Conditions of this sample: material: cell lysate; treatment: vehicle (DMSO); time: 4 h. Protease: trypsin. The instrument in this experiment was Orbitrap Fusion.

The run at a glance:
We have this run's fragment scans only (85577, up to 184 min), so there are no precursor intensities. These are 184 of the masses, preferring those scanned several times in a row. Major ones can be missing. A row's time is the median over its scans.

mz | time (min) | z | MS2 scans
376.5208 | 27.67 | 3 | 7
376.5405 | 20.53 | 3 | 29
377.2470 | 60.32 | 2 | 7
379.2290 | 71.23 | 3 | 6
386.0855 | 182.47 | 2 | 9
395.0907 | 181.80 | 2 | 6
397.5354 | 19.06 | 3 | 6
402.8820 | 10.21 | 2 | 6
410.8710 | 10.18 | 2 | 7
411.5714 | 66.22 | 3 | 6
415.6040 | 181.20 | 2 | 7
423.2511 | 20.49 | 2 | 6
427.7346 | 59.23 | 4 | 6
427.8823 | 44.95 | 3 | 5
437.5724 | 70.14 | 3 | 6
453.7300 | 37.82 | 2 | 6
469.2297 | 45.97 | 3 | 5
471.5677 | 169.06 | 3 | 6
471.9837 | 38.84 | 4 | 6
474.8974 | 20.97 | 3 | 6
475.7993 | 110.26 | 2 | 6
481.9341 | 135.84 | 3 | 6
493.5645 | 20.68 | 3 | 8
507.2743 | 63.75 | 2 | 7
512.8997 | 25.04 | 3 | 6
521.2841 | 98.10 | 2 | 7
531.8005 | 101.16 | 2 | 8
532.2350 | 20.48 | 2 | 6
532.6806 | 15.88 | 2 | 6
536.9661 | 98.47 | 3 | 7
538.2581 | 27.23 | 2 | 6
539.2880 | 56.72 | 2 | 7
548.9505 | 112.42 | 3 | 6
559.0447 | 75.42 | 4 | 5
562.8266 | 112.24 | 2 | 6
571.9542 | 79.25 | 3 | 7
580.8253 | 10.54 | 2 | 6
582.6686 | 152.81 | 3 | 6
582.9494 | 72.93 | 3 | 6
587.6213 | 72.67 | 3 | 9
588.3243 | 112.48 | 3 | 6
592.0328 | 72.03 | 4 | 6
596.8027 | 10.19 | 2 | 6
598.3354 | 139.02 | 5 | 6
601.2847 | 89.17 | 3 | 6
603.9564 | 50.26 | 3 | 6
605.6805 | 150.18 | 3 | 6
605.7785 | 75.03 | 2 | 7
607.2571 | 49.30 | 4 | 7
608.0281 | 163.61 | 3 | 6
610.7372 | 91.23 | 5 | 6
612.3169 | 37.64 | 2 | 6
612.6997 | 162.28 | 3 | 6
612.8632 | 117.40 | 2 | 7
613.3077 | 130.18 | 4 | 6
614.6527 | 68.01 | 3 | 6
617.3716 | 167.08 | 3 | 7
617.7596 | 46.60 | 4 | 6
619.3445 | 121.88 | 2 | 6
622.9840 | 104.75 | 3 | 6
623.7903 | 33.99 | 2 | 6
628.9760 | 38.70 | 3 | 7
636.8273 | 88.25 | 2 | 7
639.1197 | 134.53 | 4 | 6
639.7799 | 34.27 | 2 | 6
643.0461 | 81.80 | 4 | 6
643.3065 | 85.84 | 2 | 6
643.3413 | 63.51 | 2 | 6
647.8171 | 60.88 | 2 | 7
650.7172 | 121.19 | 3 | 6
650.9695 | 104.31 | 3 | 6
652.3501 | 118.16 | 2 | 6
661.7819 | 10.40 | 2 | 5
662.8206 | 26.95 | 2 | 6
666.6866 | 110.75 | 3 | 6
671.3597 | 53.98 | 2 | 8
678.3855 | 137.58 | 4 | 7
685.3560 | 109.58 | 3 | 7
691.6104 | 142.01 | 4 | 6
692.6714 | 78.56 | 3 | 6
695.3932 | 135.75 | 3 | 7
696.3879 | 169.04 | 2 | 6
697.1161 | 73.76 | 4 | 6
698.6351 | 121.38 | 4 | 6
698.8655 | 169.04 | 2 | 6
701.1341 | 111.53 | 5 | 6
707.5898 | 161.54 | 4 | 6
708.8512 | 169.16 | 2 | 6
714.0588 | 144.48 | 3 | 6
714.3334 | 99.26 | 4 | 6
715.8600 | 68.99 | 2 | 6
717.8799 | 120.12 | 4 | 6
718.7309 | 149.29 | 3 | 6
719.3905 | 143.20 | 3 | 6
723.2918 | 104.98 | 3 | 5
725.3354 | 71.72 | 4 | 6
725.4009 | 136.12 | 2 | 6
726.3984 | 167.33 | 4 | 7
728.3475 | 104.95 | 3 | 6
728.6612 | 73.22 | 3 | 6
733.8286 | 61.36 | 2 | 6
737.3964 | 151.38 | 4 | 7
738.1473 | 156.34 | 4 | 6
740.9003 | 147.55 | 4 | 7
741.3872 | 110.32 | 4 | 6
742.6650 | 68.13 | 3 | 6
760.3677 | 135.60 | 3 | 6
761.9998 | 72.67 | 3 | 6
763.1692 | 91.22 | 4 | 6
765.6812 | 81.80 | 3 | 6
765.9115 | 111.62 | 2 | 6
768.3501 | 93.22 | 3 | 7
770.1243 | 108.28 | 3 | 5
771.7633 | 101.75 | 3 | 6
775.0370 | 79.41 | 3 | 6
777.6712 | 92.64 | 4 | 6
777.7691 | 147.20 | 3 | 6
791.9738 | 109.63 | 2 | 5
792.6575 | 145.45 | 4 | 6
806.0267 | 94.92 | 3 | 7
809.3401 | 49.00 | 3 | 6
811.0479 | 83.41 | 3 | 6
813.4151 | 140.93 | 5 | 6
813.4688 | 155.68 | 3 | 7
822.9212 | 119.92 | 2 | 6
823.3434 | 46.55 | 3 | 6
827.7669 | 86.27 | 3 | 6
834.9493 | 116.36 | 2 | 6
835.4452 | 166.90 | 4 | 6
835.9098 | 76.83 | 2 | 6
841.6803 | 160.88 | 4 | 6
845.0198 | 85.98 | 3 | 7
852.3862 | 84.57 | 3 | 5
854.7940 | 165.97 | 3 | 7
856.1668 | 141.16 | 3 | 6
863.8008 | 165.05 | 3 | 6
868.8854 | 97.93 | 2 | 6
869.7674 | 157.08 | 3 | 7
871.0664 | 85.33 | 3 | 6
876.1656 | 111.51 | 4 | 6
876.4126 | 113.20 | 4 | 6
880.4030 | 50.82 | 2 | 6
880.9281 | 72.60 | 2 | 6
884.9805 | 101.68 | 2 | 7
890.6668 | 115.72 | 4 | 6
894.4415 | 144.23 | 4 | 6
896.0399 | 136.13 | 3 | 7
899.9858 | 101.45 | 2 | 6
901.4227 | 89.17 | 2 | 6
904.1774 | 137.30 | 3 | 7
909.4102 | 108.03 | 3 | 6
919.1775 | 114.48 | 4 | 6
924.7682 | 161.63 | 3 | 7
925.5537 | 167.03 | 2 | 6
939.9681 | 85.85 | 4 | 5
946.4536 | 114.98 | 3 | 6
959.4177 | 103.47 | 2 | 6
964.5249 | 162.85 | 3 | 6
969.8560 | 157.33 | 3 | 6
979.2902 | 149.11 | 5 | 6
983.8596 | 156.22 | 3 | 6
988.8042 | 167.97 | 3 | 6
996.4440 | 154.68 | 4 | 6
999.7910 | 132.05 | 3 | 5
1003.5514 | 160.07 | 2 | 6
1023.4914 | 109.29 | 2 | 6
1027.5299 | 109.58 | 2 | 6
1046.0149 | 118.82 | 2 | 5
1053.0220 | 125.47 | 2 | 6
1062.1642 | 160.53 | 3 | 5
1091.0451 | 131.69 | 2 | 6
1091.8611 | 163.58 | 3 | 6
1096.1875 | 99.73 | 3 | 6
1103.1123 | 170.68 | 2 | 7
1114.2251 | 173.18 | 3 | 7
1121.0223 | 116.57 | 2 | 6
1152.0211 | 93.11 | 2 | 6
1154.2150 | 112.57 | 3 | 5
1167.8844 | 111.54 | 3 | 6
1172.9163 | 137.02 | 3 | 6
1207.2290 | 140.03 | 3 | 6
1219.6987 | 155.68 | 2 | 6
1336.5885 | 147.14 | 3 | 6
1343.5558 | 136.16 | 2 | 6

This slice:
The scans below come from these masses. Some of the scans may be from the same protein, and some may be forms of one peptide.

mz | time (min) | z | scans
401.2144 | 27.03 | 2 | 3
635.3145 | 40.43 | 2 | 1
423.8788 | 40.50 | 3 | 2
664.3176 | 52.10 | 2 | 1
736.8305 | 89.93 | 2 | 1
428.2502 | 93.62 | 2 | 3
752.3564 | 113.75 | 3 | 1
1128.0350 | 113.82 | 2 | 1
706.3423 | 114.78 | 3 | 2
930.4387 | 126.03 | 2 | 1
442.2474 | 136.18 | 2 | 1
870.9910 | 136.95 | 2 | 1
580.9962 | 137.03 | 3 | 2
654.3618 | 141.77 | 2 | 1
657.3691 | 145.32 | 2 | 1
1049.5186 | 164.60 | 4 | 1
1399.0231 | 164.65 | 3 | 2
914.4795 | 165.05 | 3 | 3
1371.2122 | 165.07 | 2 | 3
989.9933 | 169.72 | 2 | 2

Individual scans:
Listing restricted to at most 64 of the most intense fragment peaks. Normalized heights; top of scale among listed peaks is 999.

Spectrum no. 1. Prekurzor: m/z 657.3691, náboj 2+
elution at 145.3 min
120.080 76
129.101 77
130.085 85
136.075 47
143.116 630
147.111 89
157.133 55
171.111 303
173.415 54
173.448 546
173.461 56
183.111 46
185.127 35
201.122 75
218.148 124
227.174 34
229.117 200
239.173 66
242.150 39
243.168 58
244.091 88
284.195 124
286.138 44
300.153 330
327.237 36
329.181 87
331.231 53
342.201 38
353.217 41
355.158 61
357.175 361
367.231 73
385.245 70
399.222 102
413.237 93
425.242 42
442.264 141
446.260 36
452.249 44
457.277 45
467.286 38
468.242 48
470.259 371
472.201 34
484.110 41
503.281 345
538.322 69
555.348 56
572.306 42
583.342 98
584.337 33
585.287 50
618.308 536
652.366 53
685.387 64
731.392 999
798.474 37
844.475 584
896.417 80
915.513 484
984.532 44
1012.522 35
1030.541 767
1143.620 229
Fragment annotation: 147.111 -> y1+, 218.148 -> y2+, 331.231 -> y3+, 446.260 -> y4+, 503.281 -> y5+, 618.308 -> y6+, 731.392 -> y7+, 844.475 -> y8+, 915.513 -> y9+, 1030.541 -> y10+, 1143.620 -> y11+, 572.306 -> y11++, 171.111 -> b2+, 284.195 -> b3+, 399.222 -> b4+, 470.259 -> b5+, 583.342 -> b6+, 129.101 -> y1-H2O+, 130.085 -> y1-NH3+, 201.122 -> y2-NH3+, 1012.522 -> y10-H2O+, 452.249 -> b5-H2O+, 143.116 -> a2+, 442.264 -> a5+, 555.348 -> a6+, 157.133 -> int. AI-CO, 185.127 -> int. AI, 227.174 -> int. II, 229.117 -> int. ID, 286.138 -> int. LDG, 300.153 -> int. IDA, 342.201 -> int. IID, 357.175 -> int. GS(fo)IA, 413.237 -> int. IIDA
Top hit: GIIDAILDGS(fo)IAK [very likely]

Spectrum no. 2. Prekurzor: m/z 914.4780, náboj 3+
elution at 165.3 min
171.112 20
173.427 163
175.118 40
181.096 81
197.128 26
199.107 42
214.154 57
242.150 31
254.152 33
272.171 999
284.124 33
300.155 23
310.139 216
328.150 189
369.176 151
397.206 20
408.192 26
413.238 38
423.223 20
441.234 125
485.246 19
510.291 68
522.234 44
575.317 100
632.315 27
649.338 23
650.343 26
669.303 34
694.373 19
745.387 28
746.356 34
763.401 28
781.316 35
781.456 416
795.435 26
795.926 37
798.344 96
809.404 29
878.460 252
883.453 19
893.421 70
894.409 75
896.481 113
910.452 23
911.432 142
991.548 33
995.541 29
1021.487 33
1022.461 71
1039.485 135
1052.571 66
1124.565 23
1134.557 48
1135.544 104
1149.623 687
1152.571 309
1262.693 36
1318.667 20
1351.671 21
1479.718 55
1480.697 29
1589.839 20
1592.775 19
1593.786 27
Fragment annotation: 175.118 -> y1+, 272.171 -> y2+, 781.456 -> y7+, 896.481 -> y8+, 995.541 -> y9+, 1052.571 -> y10+, 1149.623 -> y11+, 575.317 -> y11++, 1262.693 -> y12+, 1589.839 -> y15+, 795.435 -> y15++, 242.150 -> b2+, 649.338 -> b5+, 910.452 -> b7+, 1039.485 -> b8+, 1152.571 -> b9+, 1479.718 -> b12+, 1592.775 -> b13+, 878.460 -> y8-H2O+, 485.246 -> b4-NH3+, 632.315 -> b5-NH3+, 746.356 -> b6-NH3+, 893.421 -> b7-NH3+, 1021.487 -> b8-H2O+, 1022.461 -> b8-NH3+, 1134.557 -> b9-H2O+, 1135.544 -> b9-NH3+, 214.154 -> a2+, 171.112 -> int. PT-CO, 181.096 -> int. PT-H2O, 199.107 -> int. PT, 254.152 -> int. PGV, 284.124 -> int. DPA, 310.139 -> int. PTE-H2O, 328.150 -> int. PTE, 369.176 -> int. PGVD, 397.206 -> int. ELPG, 408.192 -> int. PYF, 413.238 -> int. AILD, 441.234 -> int. EIPT, 510.291 -> int. PAILD, 522.234 -> int. PYFN, 669.303 -> int. PYFNF, 798.344 -> int. PYFNFE, 1593.786 -> b13+ isotope
Top hit: QLPYFNFEIPTELPGVDPAILDPR [near certain]

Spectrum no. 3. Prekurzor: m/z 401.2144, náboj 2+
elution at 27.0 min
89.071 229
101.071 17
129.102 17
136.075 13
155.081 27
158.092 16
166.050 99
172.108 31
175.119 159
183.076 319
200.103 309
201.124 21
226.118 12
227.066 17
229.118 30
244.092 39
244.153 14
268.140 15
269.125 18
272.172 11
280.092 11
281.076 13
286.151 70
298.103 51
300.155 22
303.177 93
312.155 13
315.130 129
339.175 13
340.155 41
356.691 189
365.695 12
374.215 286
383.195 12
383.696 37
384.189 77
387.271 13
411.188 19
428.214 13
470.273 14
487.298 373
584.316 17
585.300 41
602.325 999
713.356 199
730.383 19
Fragment annotation: 175.119 -> y1+, 303.177 -> y2+, 374.215 -> y3+, 487.298 -> y4+, 244.153 -> y4++, 602.325 -> y5+, 730.383 -> y6+, 365.695 -> y6++, 200.103 -> b2+, 315.130 -> b3+, 428.214 -> b4+, 158.092 -> y1-NH3+, 286.151 -> y2-NH3+, 470.273 -> y4-NH3+, 584.316 -> y5-H2O+, 585.300 -> y5-NH3+, 713.356 -> y6-NH3+, 356.691 -> y6-H2O++, 183.076 -> b2-NH3+, 298.103 -> b3-NH3+, 411.188 -> b4-NH3+, 172.108 -> a2+, 201.124 -> int. DL-CO, 229.118 -> int. DL, 244.092 -> int. QD, 300.155 -> int. DLA, 101.071 -> imm(Q)
Top hit: AQDLAQR [near certain]

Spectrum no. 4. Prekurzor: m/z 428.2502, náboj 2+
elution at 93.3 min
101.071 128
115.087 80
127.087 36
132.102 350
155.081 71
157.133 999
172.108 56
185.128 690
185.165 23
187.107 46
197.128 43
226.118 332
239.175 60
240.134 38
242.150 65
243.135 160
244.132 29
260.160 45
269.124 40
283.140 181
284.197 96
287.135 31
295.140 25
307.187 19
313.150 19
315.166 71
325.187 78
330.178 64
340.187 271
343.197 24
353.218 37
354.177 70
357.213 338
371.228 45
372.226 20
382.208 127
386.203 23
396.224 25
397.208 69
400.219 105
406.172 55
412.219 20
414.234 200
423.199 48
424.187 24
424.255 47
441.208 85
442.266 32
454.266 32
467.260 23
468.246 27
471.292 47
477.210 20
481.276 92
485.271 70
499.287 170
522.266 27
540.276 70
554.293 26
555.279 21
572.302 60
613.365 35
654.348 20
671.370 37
Fragment annotation: 132.102 -> y1+, 260.160 -> y2+, 357.213 -> y3+, 414.234 -> y4+, 485.271 -> y5+, 572.302 -> y6+, 671.370 -> y7+, 185.128 -> b2+, 284.197 -> b3+, 371.228 -> b4+, 442.266 -> b5+, 499.287 -> b6+, 242.150 -> y2-H2O+, 243.135 -> y2-NH3+, 340.187 -> y3-NH3+, 396.224 -> y4-H2O+, 397.208 -> y4-NH3+, 468.246 -> y5-NH3+, 554.293 -> y6-H2O+, 555.279 -> y6-NH3+, 654.348 -> y7-NH3+, 353.218 -> b4-H2O+, 424.255 -> b5-H2O+, 481.276 -> b6-H2O+, 157.133 -> a2+, 471.292 -> a6+, 127.087 -> int. GP-CO, 155.081 -> int. GP, 187.107 -> int. VS, 226.118 -> int. PQ, 283.140 -> int. GPQ, 313.150 -> int. SAGP, 315.166 -> int. VSAG, 354.177 -> int. AGPQ, 101.071 -> imm(Q)
Top hit: ALVSAGPQL [near certain]

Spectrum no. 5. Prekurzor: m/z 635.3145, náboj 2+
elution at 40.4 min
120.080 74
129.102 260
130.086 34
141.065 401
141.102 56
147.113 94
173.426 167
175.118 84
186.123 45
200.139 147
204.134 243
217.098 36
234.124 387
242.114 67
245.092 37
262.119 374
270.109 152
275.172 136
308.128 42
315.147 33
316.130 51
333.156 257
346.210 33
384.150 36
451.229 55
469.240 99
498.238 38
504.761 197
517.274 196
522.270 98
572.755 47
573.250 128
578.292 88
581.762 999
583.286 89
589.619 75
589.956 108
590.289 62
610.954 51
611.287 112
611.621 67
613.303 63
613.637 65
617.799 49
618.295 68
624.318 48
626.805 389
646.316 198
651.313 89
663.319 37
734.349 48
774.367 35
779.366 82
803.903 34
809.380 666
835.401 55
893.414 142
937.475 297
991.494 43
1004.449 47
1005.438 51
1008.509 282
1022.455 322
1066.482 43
Fragment annotation: 147.113 -> y1+, 204.134 -> y2+, 275.172 -> y3+, 346.210 -> y4+, 517.274 -> y6+, 646.316 -> y7+, 809.380 -> y8+, 937.475 -> y9+, 469.240 -> y9++, 1008.509 -> y10+, 504.761 -> y10++, 578.292 -> y11++, 262.119 -> b2+, 333.156 -> b3+, 624.318 -> b5+, 498.238 -> b9++, 129.102 -> y1-H2O+, 130.086 -> y1-NH3+, 186.123 -> y2-H2O+, 991.494 -> y10-NH3+, 245.092 -> b2-NH3+, 315.147 -> b3-H2O+, 316.130 -> b3-NH3+, 234.124 -> a2+, 626.805 -> parent-NH3++, 200.139 -> int. AK, 120.080 -> imm(F)
Top hit: NFAKYEGNAAGK [near certain]

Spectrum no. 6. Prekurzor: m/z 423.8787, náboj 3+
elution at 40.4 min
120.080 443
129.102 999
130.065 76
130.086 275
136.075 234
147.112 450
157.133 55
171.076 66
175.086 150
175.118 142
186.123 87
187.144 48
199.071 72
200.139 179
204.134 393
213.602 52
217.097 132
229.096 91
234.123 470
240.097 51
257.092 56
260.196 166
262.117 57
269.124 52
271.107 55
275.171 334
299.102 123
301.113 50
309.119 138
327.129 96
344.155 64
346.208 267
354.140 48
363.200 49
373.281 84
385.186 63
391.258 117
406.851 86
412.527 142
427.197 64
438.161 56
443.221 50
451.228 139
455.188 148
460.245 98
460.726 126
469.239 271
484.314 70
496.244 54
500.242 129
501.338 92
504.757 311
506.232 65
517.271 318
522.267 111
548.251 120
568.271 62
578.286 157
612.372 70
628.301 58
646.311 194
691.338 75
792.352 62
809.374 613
Same neutral mass as scan 5, in a different charge state and at about the same time. Recurring here: scan 5's y3+, y4+, y6+, y7+, y8+, y9++, y10++ and y11++.
Fragment annotation: 147.112 -> y1+, 204.134 -> y2+, 275.171 -> y3+, 346.208 -> y4+, 460.245 -> y5+, 517.271 -> y6+, 646.311 -> y7+, 809.374 -> y8+, 469.239 -> y9++, 504.757 -> y10++, 578.286 -> y11++, 262.117 -> b2+, 129.102 -> y1-H2O+, 130.086 -> y1-NH3+, 186.123 -> y2-H2O+, 443.221 -> y5-NH3+, 500.242 -> y6-NH3+, 628.301 -> y7-H2O+, 460.726 -> y9-NH3++, 496.244 -> y10-NH3++, 234.123 -> a2+, 200.139 -> int. AK, 301.113 -> int. EGN, 363.200 -> int. AKY, 120.080 -> imm(F), 136.075 -> imm(Y)
Top hit: NFAKYEGNAAGK [near certain]

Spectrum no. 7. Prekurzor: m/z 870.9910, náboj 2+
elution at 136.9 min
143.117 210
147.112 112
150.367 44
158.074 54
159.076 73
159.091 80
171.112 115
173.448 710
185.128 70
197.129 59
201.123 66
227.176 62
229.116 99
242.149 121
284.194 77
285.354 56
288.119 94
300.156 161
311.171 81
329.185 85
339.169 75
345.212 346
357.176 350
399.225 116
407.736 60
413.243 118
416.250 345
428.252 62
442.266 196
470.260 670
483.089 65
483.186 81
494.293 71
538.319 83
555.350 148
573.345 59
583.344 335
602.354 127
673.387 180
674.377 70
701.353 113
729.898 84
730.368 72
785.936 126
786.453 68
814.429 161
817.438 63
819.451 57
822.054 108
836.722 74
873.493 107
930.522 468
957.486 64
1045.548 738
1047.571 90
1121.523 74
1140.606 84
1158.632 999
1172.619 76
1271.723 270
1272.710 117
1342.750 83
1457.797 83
Relative to scan 1, the neutral mass is about 427.24 Da heavier. Shared peaks include scan 1's b2+, b3+, b4+, b5+, b6+ and y1+. Shifted by that mass: scan 1's y4+ to 873.493 (y8+ here), y5+ to 930.522 (y9+ here), y6+ to 1045.548 (y10+ here), y7+ to 1158.632 (y11+ here), y8+ to 1271.723 (y12+ here).
Fragment annotation: 147.112 -> y1+, 345.212 -> y3+, 416.250 -> y4+, 602.354 -> y5+, 673.387 -> y6+, 873.493 -> y8+, 930.522 -> y9+, 1045.548 -> y10+, 1158.632 -> y11+, 1271.723 -> y12+, 1342.750 -> y13+, 1457.797 -> y14+, 785.936 -> y15++, 171.112 -> b2+, 284.194 -> b3+, 399.225 -> b4+, 470.260 -> b5+, 583.344 -> b6+, 428.252 -> y8-H2O++, 1140.606 -> y11-H2O+, 143.117 -> a2+, 442.266 -> a5+, 555.350 -> a6+, 185.128 -> int. AI, 201.123 -> int. SI, 227.176 -> int. II, 229.116 -> int. ID, 300.156 -> int. IDA
Top hit: GIIDAILDGSIAK(cm)APTK [likely]

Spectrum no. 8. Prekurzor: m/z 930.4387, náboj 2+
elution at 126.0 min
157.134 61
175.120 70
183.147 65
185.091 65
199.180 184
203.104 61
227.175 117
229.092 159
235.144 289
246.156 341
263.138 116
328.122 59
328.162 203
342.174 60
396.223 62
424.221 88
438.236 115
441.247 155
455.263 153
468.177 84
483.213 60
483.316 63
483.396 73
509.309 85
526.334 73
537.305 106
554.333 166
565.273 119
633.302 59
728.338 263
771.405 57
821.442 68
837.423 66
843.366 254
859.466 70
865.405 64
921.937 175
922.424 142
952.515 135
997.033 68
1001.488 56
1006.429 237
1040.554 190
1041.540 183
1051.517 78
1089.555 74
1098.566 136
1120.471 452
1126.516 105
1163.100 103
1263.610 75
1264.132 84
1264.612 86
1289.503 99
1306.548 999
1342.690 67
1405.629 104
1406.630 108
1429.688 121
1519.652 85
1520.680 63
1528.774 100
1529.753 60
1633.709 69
Fragment annotation: 175.120 -> y1+, 246.156 -> y2+, 565.273 -> y5+, 728.338 -> y6+, 843.366 -> y7+, 1006.429 -> y8+, 1120.471 -> y9+, 1306.548 -> y10+, 1405.629 -> y11+, 1519.652 -> y12+, 1633.709 -> y13+, 227.175 -> b2+, 455.263 -> b4+, 554.333 -> b5+, 438.236 -> b4-NH3+, 537.305 -> b5-NH3+, 837.423 -> b7-NH3+, 199.180 -> a2+, 526.334 -> a5+, 921.937 -> parent-NH3++, 229.092 -> int. NN, 328.162 -> int. NNV, 441.247 -> int. LNNV, 1406.630 -> y11+ isotope
Top hit: ILNNVWNYDYFGDAR [near certain]

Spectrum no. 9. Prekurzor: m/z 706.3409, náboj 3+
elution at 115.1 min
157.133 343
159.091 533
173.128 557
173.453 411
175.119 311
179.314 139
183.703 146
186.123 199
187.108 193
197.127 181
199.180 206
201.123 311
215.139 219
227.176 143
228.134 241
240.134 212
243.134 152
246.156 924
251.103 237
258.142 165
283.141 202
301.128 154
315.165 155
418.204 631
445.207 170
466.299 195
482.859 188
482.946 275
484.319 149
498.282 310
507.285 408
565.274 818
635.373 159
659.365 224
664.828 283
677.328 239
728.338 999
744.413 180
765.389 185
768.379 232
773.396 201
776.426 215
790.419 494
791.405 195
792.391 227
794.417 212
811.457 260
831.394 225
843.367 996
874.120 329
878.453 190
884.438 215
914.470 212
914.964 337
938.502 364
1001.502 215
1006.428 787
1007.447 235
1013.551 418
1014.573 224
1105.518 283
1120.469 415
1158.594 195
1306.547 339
Relative to scan 8, this peptide measures about 257.14 Da heavier. Shared peaks include that scan's y1+, y2+, y5+, y6+, y7+, y8+, y9+ and y10+. Shifted by that mass: scan 8's b2+ to 484.319 (b4+ here), b5+ to 811.457 (b7+ here).
Fragment annotation: 175.119 -> y1+, 246.156 -> y2+, 418.204 -> y4+, 565.274 -> y5+, 283.141 -> y5++, 728.338 -> y6+, 843.367 -> y7+, 1006.428 -> y8+, 1120.469 -> y9+, 1306.547 -> y10+, 258.142 -> b2+, 484.319 -> b4+, 811.457 -> b7+, 240.134 -> b2-H2O+, 466.299 -> b4-H2O+, 199.180 -> int. IL-CO, 227.176 -> int. IL, 228.134 -> int. LN, 301.128 -> int. WN, 159.091 -> imm(W)
Top hit: EKILNNVWNYDYFGDAR [near certain]

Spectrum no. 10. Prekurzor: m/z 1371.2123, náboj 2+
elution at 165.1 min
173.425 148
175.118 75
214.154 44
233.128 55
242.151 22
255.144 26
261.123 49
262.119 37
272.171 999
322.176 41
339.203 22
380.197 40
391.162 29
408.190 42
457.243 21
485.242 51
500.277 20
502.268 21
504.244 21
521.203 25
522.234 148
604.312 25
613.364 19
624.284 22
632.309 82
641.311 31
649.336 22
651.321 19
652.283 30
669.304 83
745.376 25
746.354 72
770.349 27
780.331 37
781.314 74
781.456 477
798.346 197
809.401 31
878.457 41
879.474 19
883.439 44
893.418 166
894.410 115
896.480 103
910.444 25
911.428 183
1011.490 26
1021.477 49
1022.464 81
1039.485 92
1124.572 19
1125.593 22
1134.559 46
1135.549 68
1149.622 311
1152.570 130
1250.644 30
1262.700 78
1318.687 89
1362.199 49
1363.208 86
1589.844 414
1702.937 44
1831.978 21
The same neutral mass as scan 2, at another charge and at about the same time. Recurring here: scan 2's b9+, y1+, y2+, y7+, y8+, y11+, y12+ and y15+.
Fragment annotation: 175.118 -> y1+, 272.171 -> y2+, 500.277 -> y4+, 613.364 -> y5+, 781.456 -> y7+, 896.480 -> y8+, 1149.622 -> y11+, 1262.700 -> y12+, 1589.844 -> y15+, 1702.937 -> y16+, 1831.978 -> y17+, 1250.644 -> y22++, 242.151 -> b2+, 339.203 -> b3+, 502.268 -> b4+, 649.336 -> b5+, 910.444 -> b7+, 1039.485 -> b8+, 1152.570 -> b9+, 255.144 -> y2-NH3+, 322.176 -> b3-NH3+, 485.242 -> b4-NH3+, 632.309 -> b5-NH3+, 745.376 -> b6-H2O+, 746.354 -> b6-NH3+, 893.418 -> b7-NH3+, 1021.477 -> b8-H2O+, 1022.464 -> b8-NH3+, 1134.559 -> b9-H2O+, 1135.549 -> b9-NH3+, 214.154 -> a2+, 1011.490 -> a8+, 1124.572 -> a9+, 1362.199 -> parent-H2O++, 233.128 -> int. PY-CO, 261.123 -> int. PY, 262.119 -> int. FN, 391.162 -> int. NFE, 408.190 -> int. PYF, 504.244 -> int. NFEI, 522.234 -> int. PYFN, 669.304 -> int. PYFNF, 798.346 -> int. PYFNFE
Top hit: QLPYFNFEIPTELPGVDPAILDPR [near certain]

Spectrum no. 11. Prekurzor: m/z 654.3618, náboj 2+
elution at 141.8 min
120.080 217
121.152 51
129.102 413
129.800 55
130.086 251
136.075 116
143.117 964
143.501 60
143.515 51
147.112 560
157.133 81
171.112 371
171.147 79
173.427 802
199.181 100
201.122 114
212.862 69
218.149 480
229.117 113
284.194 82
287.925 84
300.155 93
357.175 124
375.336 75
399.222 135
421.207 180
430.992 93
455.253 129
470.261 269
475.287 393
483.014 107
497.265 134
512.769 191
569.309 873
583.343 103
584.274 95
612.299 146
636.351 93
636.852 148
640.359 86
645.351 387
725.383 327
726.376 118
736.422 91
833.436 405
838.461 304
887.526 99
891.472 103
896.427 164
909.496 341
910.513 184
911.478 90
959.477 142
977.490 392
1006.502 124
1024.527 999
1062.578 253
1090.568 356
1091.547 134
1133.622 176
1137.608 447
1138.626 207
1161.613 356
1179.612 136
Relative to scan 1, the neutral mass is about 6.01 Da lighter. Recurring here: scan 1's b2+, b3+, b4+, b5+, b6+, y1+ and y2+. Shifted by that mass: that scan's y6+ to 612.299, y7+ to 725.383, y8+ to 838.461, y9+ to 909.496, y10+ to 1024.527.
Fragment annotation: 147.112 -> y1+, 218.149 -> y2+, 475.287 -> y5+, 612.299 -> y6+, 725.383 -> y7+, 838.461 -> y8+, 909.496 -> y9+, 455.253 -> y9++, 1024.527 -> y10+, 512.769 -> y10++, 1137.608 -> y11+, 569.309 -> y11++, 171.112 -> b2+, 284.194 -> b3+, 399.222 -> b4+, 470.261 -> b5+, 583.343 -> b6+, 833.436 -> b8+, 977.490 -> b10+, 1090.568 -> b11+, 1161.613 -> b12+, 129.102 -> y1-H2O+, 130.086 -> y1-NH3+, 201.122 -> y2-NH3+, 1006.502 -> y10-H2O+, 959.477 -> b10-H2O+, 143.117 -> a2+, 1062.578 -> a11+, 645.351 -> parent-H2O++, 229.117 -> int. ID, 300.155 -> int. IDA, 421.207 -> int. ILD(na)G
Top hit: GIIDAILDGSIAK, carrying a sodium ion in place of a proton (+21.982 Da) at an undetermined site [very likely]

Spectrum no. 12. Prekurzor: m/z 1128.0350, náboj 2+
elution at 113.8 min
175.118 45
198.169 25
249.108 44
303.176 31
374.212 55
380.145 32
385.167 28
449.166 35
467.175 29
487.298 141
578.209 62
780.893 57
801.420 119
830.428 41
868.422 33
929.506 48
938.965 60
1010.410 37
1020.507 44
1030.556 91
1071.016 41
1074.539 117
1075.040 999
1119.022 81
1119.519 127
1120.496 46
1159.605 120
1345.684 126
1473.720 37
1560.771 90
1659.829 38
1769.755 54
Compared with scan 3, the neutral mass is about 1453.64 Da heavier. Recurring here: scan 3's y1+, y2+, y3+ and y4+.
Fragment annotation: 175.118 -> y1+, 303.176 -> y2+, 374.212 -> y3+, 487.298 -> y4+, 801.420 -> y7+, 929.506 -> y8+, 1030.556 -> y9+, 1159.605 -> y10+, 1345.684 -> y11+, 1473.720 -> y12+, 1560.771 -> y13+, 780.893 -> y13++, 1659.829 -> y14+, 830.428 -> y14++, 380.145 -> b3+, 467.175 -> b4+, 449.166 -> b4-H2O+, 578.209 -> b5-H2O+, 1119.022 -> parent-H2O++, 1119.519 -> parent-NH3++
Top hit: DTYSEVSQWETKAQDLAQR [near certain]

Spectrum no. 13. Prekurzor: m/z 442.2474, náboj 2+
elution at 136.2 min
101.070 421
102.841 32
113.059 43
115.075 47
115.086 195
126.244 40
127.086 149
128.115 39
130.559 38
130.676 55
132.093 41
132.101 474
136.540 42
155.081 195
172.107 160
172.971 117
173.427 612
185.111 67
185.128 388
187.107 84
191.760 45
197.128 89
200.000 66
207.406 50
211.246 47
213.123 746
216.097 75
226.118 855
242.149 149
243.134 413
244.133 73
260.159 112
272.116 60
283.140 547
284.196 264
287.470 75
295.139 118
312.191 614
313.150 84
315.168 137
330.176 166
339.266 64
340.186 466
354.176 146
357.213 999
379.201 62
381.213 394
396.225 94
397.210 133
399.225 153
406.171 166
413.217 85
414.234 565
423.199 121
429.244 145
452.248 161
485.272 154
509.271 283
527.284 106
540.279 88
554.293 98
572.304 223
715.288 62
Relative to scan 4, the neutral mass is about 27.99 Da heavier. The peaks in common include that scan's y1+, y2+, y3+, y4+, y5+ and y6+. Moved by the same mass: that scan's b2+ to 213.123, b3+ to 312.191, b4+ to 399.225, b6+ to 527.284.
Fragment annotation: 132.101 -> y1+, 260.159 -> y2+, 357.213 -> y3+, 414.234 -> y4+, 485.272 -> y5+, 572.304 -> y6+, 213.123 -> b2+, 312.191 -> b3+, 399.225 -> b4+, 527.284 -> b6+, 242.149 -> y2-H2O+, 243.134 -> y2-NH3+, 340.186 -> y3-NH3+, 396.225 -> y4-H2O+, 397.210 -> y4-NH3+, 554.293 -> y6-H2O+, 381.213 -> b4-H2O+, 452.248 -> b5-H2O+, 509.271 -> b6-H2O+, 185.128 -> a2+, 284.196 -> a3+, 127.086 -> int. GP-CO, 155.081 -> int. GP, 187.107 -> int. VS, 216.097 -> int. SAG, 226.118 -> int. PQ, 283.140 -> int. GPQ, 313.150 -> int. SAGP, 315.168 -> int. VSAG, 354.176 -> int. AGPQ, 101.070 -> imm(Q)
Top hit: (fo)-ALVSAGPQL [likely]

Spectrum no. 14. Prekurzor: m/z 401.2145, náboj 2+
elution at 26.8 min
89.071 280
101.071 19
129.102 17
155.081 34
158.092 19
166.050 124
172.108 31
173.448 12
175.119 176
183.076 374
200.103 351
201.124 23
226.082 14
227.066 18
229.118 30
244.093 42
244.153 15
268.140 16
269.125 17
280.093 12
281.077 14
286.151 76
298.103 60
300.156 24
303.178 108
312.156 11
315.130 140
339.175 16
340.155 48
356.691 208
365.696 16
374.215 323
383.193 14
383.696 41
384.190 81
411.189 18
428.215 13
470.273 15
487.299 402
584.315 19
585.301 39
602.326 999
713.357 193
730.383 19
Same precursor as scan 3 and at about the same time. The peaks in common include scan 3's y1+, y2+, y3+, y4+, y4++, y5+, y6+ and y6++.
Fragment annotation: 175.119 -> y1+, 303.178 -> y2+, 374.215 -> y3+, 487.299 -> y4+, 244.153 -> y4++, 602.326 -> y5+, 730.383 -> y6+, 365.696 -> y6++, 200.103 -> b2+, 315.130 -> b3+, 428.215 -> b4+, 158.092 -> y1-NH3+, 286.151 -> y2-NH3+, 470.273 -> y4-NH3+, 584.315 -> y5-H2O+, 585.301 -> y5-NH3+, 713.357 -> y6-NH3+, 356.691 -> y6-H2O++, 183.076 -> b2-NH3+, 298.103 -> b3-NH3+, 411.189 -> b4-NH3+, 172.108 -> a2+, 201.124 -> int. DL-CO, 229.118 -> int. DL, 244.093 -> int. QD, 300.156 -> int. DLA, 101.071 -> imm(Q)
Top hit: AQDLAQR [near certain]

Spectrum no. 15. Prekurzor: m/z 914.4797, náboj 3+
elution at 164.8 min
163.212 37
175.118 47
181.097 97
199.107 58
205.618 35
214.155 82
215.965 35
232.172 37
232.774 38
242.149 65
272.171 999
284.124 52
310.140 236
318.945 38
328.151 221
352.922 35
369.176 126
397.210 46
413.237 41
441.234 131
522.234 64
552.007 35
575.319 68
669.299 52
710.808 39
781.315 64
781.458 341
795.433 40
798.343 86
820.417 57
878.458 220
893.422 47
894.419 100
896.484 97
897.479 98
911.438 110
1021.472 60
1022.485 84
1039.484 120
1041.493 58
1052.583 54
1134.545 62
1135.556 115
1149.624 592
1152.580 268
Same precursor as scan 2 and at about the same time. The peaks in common include scan 2's y1+, y2+, y7+, y8+, y10+, y11+, y11++ and y15++.
Fragment annotation: 175.118 -> y1+, 272.171 -> y2+, 781.458 -> y7+, 896.484 -> y8+, 1052.583 -> y10+, 1149.624 -> y11+, 575.319 -> y11++, 795.433 -> y15++, 242.149 -> b2+, 1039.484 -> b8+, 1152.580 -> b9+, 878.458 -> y8-H2O+, 893.422 -> b7-NH3+, 1021.472 -> b8-H2O+, 1134.545 -> b9-H2O+, 1135.556 -> b9-NH3+, 214.155 -> a2+, 181.097 -> int. PT-H2O, 199.107 -> int. PT, 284.124 -> int. DPA, 310.140 -> int. PTE-H2O, 328.151 -> int. PTE, 369.176 -> int. PGVD, 397.210 -> int. ELPG, 413.237 -> int. AILD, 441.234 -> int. EIPT, 522.234 -> int. PYFN, 669.299 -> int. PYFNF, 798.343 -> int. PYFNFE, 897.479 -> y8+ isotope
Top hit: QLPYFNFEIPTELPGVDPAILDPR [very likely]

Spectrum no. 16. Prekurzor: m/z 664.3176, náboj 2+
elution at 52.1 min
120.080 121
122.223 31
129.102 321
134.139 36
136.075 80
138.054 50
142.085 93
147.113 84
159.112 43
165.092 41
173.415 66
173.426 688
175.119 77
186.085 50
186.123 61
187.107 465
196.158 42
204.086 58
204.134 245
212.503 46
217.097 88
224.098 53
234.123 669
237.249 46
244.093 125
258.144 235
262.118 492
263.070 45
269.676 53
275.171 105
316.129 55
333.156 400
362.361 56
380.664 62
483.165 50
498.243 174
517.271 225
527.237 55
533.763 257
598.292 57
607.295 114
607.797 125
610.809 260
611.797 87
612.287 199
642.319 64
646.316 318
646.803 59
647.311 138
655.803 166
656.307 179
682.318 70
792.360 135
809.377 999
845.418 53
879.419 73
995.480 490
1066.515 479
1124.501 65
Against scan 5, the neutral mass is about 58.01 Da heavier. Shared peaks include that scan's b2+, b3+, y1+, y2+, y3+, y6+, y7+ and y8+. Shifted by that mass, divided by the ion's charge: that scan's b5+ to 682.318, b9++ to 527.237, y9+ to 995.480, y9++ to 498.243, y10+ to 1066.515.
Fragment annotation: 147.113 -> y1+, 204.134 -> y2+, 275.171 -> y3+, 517.271 -> y6+, 646.316 -> y7+, 809.377 -> y8+, 995.480 -> y9+, 498.243 -> y9++, 1066.515 -> y10+, 533.763 -> y10++, 607.295 -> y11++, 262.118 -> b2+, 333.156 -> b3+, 682.318 -> b5+, 527.237 -> b9++, 1124.501 -> b10+, 129.102 -> y1-H2O+, 186.123 -> y2-H2O+, 187.107 -> y2-NH3+, 258.144 -> y3-NH3+, 598.292 -> y11-H2O++, 316.129 -> b3-NH3+, 234.123 -> a2+, 655.803 -> parent-NH3++, 186.085 -> int. NA, 120.080 -> imm(F), 136.075 -> imm(Y), 607.797 -> y11++ isotope, 656.307 -> parent-NH3++ isotope
Top hit: NFAK(cm)YEGNAAGK [likely]

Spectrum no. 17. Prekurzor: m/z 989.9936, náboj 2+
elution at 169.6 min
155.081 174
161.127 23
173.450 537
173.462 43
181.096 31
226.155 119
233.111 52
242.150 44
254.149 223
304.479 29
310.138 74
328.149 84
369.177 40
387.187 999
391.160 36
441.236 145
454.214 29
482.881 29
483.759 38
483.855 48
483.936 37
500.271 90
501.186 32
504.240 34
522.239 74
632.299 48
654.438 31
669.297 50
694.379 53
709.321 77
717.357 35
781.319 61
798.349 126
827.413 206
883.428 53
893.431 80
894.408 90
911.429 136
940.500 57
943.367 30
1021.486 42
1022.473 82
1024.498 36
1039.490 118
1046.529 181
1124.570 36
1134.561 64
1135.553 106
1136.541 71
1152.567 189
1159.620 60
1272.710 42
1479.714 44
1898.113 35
Compared with scan 10, the neutral mass is about 762.44 Da lighter. Recurring here: scan 10's b2+, b8+ and b9+. Moved by the same mass: scan 10's y11+ to 387.187 (y4+ here), y12+ to 500.271 (y5+ here), y15+ to 827.413 (y8+ here), y16+ to 940.500 (y9+ here).
Fragment annotation: 233.111 -> y2+, 387.187 -> y4+, 500.271 -> y5+, 827.413 -> y8+, 940.500 -> y9+, 242.150 -> b2+, 1039.490 -> b8+, 1152.567 -> b9+, 1479.714 -> b12+, 369.177 -> y4-H2O+, 632.299 -> b5-NH3+, 1021.486 -> b8-H2O+, 1022.473 -> b8-NH3+, 1134.561 -> b9-H2O+, 1135.553 -> b9-NH3+, 1124.570 -> a9+, 155.081 -> int. PG, 254.149 -> int. PGV, 310.138 -> int. PTE-H2O, 328.149 -> int. PTE, 391.160 -> int. NFE, 441.236 -> int. EIPT, 669.297 -> int. PYFNF, 798.349 -> int. PYFNFE
Top hit: QLPYFNFEIPTELPGVD [very likely]

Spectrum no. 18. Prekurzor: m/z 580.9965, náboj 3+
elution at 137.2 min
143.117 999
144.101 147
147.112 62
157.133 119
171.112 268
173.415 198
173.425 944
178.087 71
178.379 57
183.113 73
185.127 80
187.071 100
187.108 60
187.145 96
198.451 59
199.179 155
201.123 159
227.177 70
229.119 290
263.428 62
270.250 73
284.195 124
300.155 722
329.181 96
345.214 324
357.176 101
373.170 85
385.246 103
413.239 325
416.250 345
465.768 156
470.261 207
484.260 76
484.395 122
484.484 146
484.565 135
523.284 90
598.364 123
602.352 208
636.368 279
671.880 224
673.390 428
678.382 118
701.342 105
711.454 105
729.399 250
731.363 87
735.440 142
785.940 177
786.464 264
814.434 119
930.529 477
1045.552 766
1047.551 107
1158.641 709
Against scan 1, this peptide measures about 427.24 Da heavier. Shared peaks include scan 1's b2+, b3+, b5+ and y1+. Shifted by that mass, divided by the ion's charge: scan 1's y5+ to 930.529 (y9+ here), y6+ to 1045.552 (y10+ here), y7+ to 1158.641 (y11+ here), y11++ to 785.940 (y15++ here).
Fragment annotation: 147.112 -> y1+, 345.214 -> y3+, 416.250 -> y4+, 602.352 -> y5+, 673.390 -> y6+, 786.464 -> y7+, 930.529 -> y9+, 465.768 -> y9++, 1045.552 -> y10+, 523.284 -> y10++, 1158.641 -> y11+, 636.368 -> y12++, 671.880 -> y13++, 729.399 -> y14++, 785.940 -> y15++, 171.112 -> b2+, 284.195 -> b3+, 470.261 -> b5+, 143.117 -> a2+, 157.133 -> int. AI-CO, 183.113 -> int. SI-H2O, 185.127 -> int. AI, 187.071 -> int. DA, 199.179 -> int. II-CO, 201.123 -> int. SI, 227.177 -> int. II, 229.119 -> int. ID, 300.155 -> int. IDA, 329.181 -> int. AK(cm)A, 373.170 -> int. LDGS, 413.239 -> int. IIDA
Top hit: GIIDAILDGSIAK(cm)APTK [likely]

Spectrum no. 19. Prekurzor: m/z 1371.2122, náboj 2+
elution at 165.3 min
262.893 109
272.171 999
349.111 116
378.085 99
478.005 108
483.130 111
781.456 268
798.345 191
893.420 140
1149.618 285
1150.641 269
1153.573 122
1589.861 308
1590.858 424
Same precursor as scan 10 and at about the same time. Shared peaks include scan 10's y2+, y7+, y11+ and y15+.
Fragment annotation: 272.171 -> y2+, 781.456 -> y7+, 1149.618 -> y11+, 1589.861 -> y15+, 893.420 -> b7-NH3+, 798.345 -> int. PYFNFE, 1590.858 -> y15+ isotope
Top hit: QLPYFNFEIPTELPGVDPAILDPR [toss-up]

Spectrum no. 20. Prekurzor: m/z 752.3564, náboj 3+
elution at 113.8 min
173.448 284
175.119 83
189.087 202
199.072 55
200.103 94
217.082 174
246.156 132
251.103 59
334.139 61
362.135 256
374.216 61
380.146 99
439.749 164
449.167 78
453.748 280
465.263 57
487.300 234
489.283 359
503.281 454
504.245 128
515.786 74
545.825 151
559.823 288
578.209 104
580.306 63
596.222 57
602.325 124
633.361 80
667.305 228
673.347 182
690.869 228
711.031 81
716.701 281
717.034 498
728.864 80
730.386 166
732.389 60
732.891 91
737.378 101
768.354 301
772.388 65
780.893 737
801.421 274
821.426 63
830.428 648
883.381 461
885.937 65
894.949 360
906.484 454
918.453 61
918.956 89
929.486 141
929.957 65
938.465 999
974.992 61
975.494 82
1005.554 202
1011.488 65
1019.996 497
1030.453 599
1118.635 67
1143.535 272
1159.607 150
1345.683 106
Same neutral mass as scan 12, in a different charge state and at about the same time. The peaks in common include scan 12's y1+, y3+, y4+, y7+, y10+, y11+, y13++ and y14++.
Fragment annotation: 175.119 -> y1+, 374.216 -> y3+, 487.300 -> y4+, 602.325 -> y5+, 730.386 -> y6+, 801.421 -> y7+, 465.263 -> y8++, 515.786 -> y9++, 1159.607 -> y10+, 580.306 -> y10++, 1345.683 -> y11+, 673.347 -> y11++, 737.378 -> y12++, 780.893 -> y13++, 830.428 -> y14++, 894.949 -> y15++, 938.465 -> y16++, 1019.996 -> y17++, 217.082 -> b2+, 380.146 -> b3+, 596.222 -> b5+, 728.864 -> y12-NH3++, 821.426 -> y14-H2O++, 885.937 -> y15-H2O++, 929.957 -> y16-NH3++, 1011.488 -> y17-NH3++, 199.072 -> b2-H2O+, 362.135 -> b3-H2O+, 449.167 -> b4-H2O+, 578.209 -> b5-H2O+, 189.087 -> a2+, 200.103 -> int. AQ, 251.103 -> int. YS
Top hit: DTYSEVSQWETKAQDLAQR [near certain]

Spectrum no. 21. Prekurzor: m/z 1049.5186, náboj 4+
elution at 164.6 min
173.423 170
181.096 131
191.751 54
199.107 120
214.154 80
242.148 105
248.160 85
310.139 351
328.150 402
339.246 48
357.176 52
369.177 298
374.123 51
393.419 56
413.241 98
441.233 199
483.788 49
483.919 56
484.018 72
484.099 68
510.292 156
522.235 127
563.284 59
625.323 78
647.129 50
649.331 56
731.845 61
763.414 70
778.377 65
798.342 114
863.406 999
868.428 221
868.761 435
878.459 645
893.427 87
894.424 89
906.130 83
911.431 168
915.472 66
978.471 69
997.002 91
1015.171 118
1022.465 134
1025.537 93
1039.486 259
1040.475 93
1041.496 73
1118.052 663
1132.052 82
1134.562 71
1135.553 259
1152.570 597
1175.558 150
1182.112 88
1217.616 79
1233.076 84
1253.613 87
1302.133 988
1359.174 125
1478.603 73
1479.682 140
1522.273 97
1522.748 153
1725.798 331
Against scan 15, this peptide measures about 1453.63 Da heavier. Recurring here: scan 15's b2+, b8+ and b9+. Shifted by that mass, divided by the ion's charge: that scan's y2+ to 1725.798 (y14+ here), y11++ to 1302.133 (y23++ here), y15++ to 1522.273 (y27++ here).
Fragment annotation: 248.160 -> y2+, 563.284 -> y4+, 778.377 -> y6+, 1725.798 -> y14+, 863.406 -> y14++, 1118.052 -> y19++, 1175.558 -> y20++, 1253.613 -> y22++, 1302.133 -> y23++, 868.428 -> y23+++, 906.130 -> y24+++, 1522.273 -> y27++, 1015.171 -> y27+++, 242.148 -> b2+, 649.331 -> b5+, 1039.486 -> b8+, 1152.570 -> b9+, 893.427 -> b7-NH3+, 1022.465 -> b8-NH3+, 1134.562 -> b9-H2O+, 1135.553 -> b9-NH3+, 214.154 -> a2+, 181.096 -> int. PT-H2O, 199.107 -> int. PT, 310.139 -> int. PTE-H2O, 328.150 -> int. PTE, 369.177 -> int. PGVD, 413.241 -> int. AILD, 441.233 -> int. EIPT, 510.292 -> int. PAILD, 522.235 -> int. PYFN, 798.342 -> int. PYFNFE, 868.761 -> y23+++ isotope, 894.424 -> b7-NH3+ isotope
Top hit: QLPYFNFEIPTELPGVDPAILDPRDTYSEVSQWETK [very likely]

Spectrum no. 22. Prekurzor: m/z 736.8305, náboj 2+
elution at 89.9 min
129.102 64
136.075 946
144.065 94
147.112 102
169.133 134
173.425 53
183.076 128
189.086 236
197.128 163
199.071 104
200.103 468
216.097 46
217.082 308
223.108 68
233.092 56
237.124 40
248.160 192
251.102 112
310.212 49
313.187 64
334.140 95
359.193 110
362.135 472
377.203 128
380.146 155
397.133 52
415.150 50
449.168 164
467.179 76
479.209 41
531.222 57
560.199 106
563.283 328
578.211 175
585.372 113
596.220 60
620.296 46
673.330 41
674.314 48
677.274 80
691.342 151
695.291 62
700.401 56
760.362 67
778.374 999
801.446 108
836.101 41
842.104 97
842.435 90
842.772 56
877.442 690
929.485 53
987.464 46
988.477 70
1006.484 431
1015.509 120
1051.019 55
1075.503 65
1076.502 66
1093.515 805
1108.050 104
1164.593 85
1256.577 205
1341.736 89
Against scan 20, this peptide measures about 782.40 Da lighter. Recurring here: scan 20's b2+, b3+ and b5+. Moved by the same mass: scan 20's y10+ to 377.203 (y3+ here), y11+ to 563.283 (y4+ here).
Fragment annotation: 147.112 -> y1+, 248.160 -> y2+, 377.203 -> y3+, 563.283 -> y4+, 691.342 -> y5+, 778.374 -> y6+, 877.442 -> y7+, 1006.484 -> y8+, 1093.515 -> y9+, 1256.577 -> y10+, 217.082 -> b2+, 380.146 -> b3+, 467.179 -> b4+, 596.220 -> b5+, 695.291 -> b6+, 129.102 -> y1-H2O+, 359.193 -> y3-H2O+, 673.330 -> y5-H2O+, 674.314 -> y5-NH3+, 760.362 -> y6-H2O+, 988.477 -> y8-H2O+, 1075.503 -> y9-H2O+, 1076.502 -> y9-NH3+, 199.071 -> b2-H2O+, 362.135 -> b3-H2O+, 449.168 -> b4-H2O+, 578.211 -> b5-H2O+, 677.274 -> b6-H2O+, 189.086 -> a2+, 216.097 -> int. SQ, 223.108 -> int. YS-CO, 233.092 -> int. YS-H2O, 251.102 -> int. YS, 531.222 -> int. SQWE, 136.075 -> imm(Y)
Top hit: DTYSEVSQWETK [near certain]

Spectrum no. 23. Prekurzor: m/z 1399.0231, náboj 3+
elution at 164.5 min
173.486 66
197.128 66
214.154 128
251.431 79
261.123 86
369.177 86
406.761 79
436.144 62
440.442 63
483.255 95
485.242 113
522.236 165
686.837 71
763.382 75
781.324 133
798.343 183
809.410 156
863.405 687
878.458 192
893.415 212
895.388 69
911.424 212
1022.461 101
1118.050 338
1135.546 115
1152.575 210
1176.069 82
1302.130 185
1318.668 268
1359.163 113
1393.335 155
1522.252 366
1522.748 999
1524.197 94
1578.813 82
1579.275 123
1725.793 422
Same neutral mass as scan 21, at another charge and at about the same time. Shared peaks include that scan's b9+, y14+, y14++, y19++, y23++ and y27++.
Fragment annotation: 1725.793 -> y14+, 863.405 -> y14++, 1118.050 -> y19++, 1302.130 -> y23++, 1522.252 -> y27++, 1578.813 -> y28++, 763.382 -> b6+, 1152.575 -> b9+, 485.242 -> b4-NH3+, 893.415 -> b7-NH3+, 1022.461 -> b8-NH3+, 1135.546 -> b9-NH3+, 214.154 -> a2+, 1393.335 -> parent-NH3+++, 261.123 -> int. PY, 369.177 -> int. PGVD, 522.236 -> int. PYFN, 798.343 -> int. PYFNFE, 1522.748 -> y27++ isotope
Top hit: QLPYFNFEIPTELPGVDPAILDPRDTYSEVSQWETK [toss-up]

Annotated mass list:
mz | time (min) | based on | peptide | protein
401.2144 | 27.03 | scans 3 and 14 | AQDLAQR | pckA
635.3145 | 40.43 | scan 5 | NFAKYEGNAAGK | pckA
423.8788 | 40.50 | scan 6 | NFAKYEGNAAGK | pckA
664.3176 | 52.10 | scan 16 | NFAK(cm)YEGNAAGK (uncertain) | pckA, if the peptide is right
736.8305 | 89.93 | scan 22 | DTYSEVSQWETK | pckA
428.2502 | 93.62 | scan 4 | ALVSAGPQL | pckA
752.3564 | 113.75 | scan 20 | DTYSEVSQWETKAQDLAQR | pckA
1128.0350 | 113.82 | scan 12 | DTYSEVSQWETKAQDLAQR | pckA
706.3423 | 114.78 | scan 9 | EKILNNVWNYDYFGDAR | Stage 0 sporulation protein A homolog (A0A3E2VDN2)
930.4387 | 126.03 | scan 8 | ILNNVWNYDYFGDAR | Stage 0 sporulation protein A homolog (A0A3E2VDN2)
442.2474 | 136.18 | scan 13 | (fo)-ALVSAGPQL (uncertain) | pckA, if the peptide is right
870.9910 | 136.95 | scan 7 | GIIDAILDGSIAK(cm)APTK (uncertain) | pckA, if the peptide is right
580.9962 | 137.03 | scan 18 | GIIDAILDGSIAK(cm)APTK (uncertain) | pckA, if the peptide is right
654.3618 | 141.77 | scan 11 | GIIDAILDGSIAK + a sodium ion in place of a proton (+21.982 Da) (site open) | pckA
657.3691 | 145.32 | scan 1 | GIIDAILDGS(fo)IAK | pckA
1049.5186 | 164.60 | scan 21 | QLPYFNFEIPTELPGVDPAILDPRDTYSEVSQWETK | pckA
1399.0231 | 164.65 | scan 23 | QLPYFNFEIPTELPGVDPAILDPRDTYSEVSQWETK (uncertain) | pckA, if the peptide is right
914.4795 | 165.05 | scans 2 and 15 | QLPYFNFEIPTELPGVDPAILDPR | pckA
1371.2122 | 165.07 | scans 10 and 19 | QLPYFNFEIPTELPGVDPAILDPR | pckA
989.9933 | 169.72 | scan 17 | QLPYFNFEIPTELPGVD | pckA

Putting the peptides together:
- Scans 1, 2, 3, 4, 5, 6, 10, 11, 12, 14, 15, 17, 20, 21 and 22: 9 peptides of Phosphoenolpyruvate carboxykinase (ATP) (pckA, A0A3E2VHP9, Enterocloster citroniae). These scans cover residues 451-463, 468-510 and 514-534 of its 534 residues. Scans 7, 13, 16, 18, 19 and 23 may belong here too.
- Scans 8 and 9: 2 peptides of Stage 0 sporulation protein A homolog (ABID13_004717, A0A3E2VDN2, Enterocloster citroniae). These scans cover residues 175-191 of its 226 residues.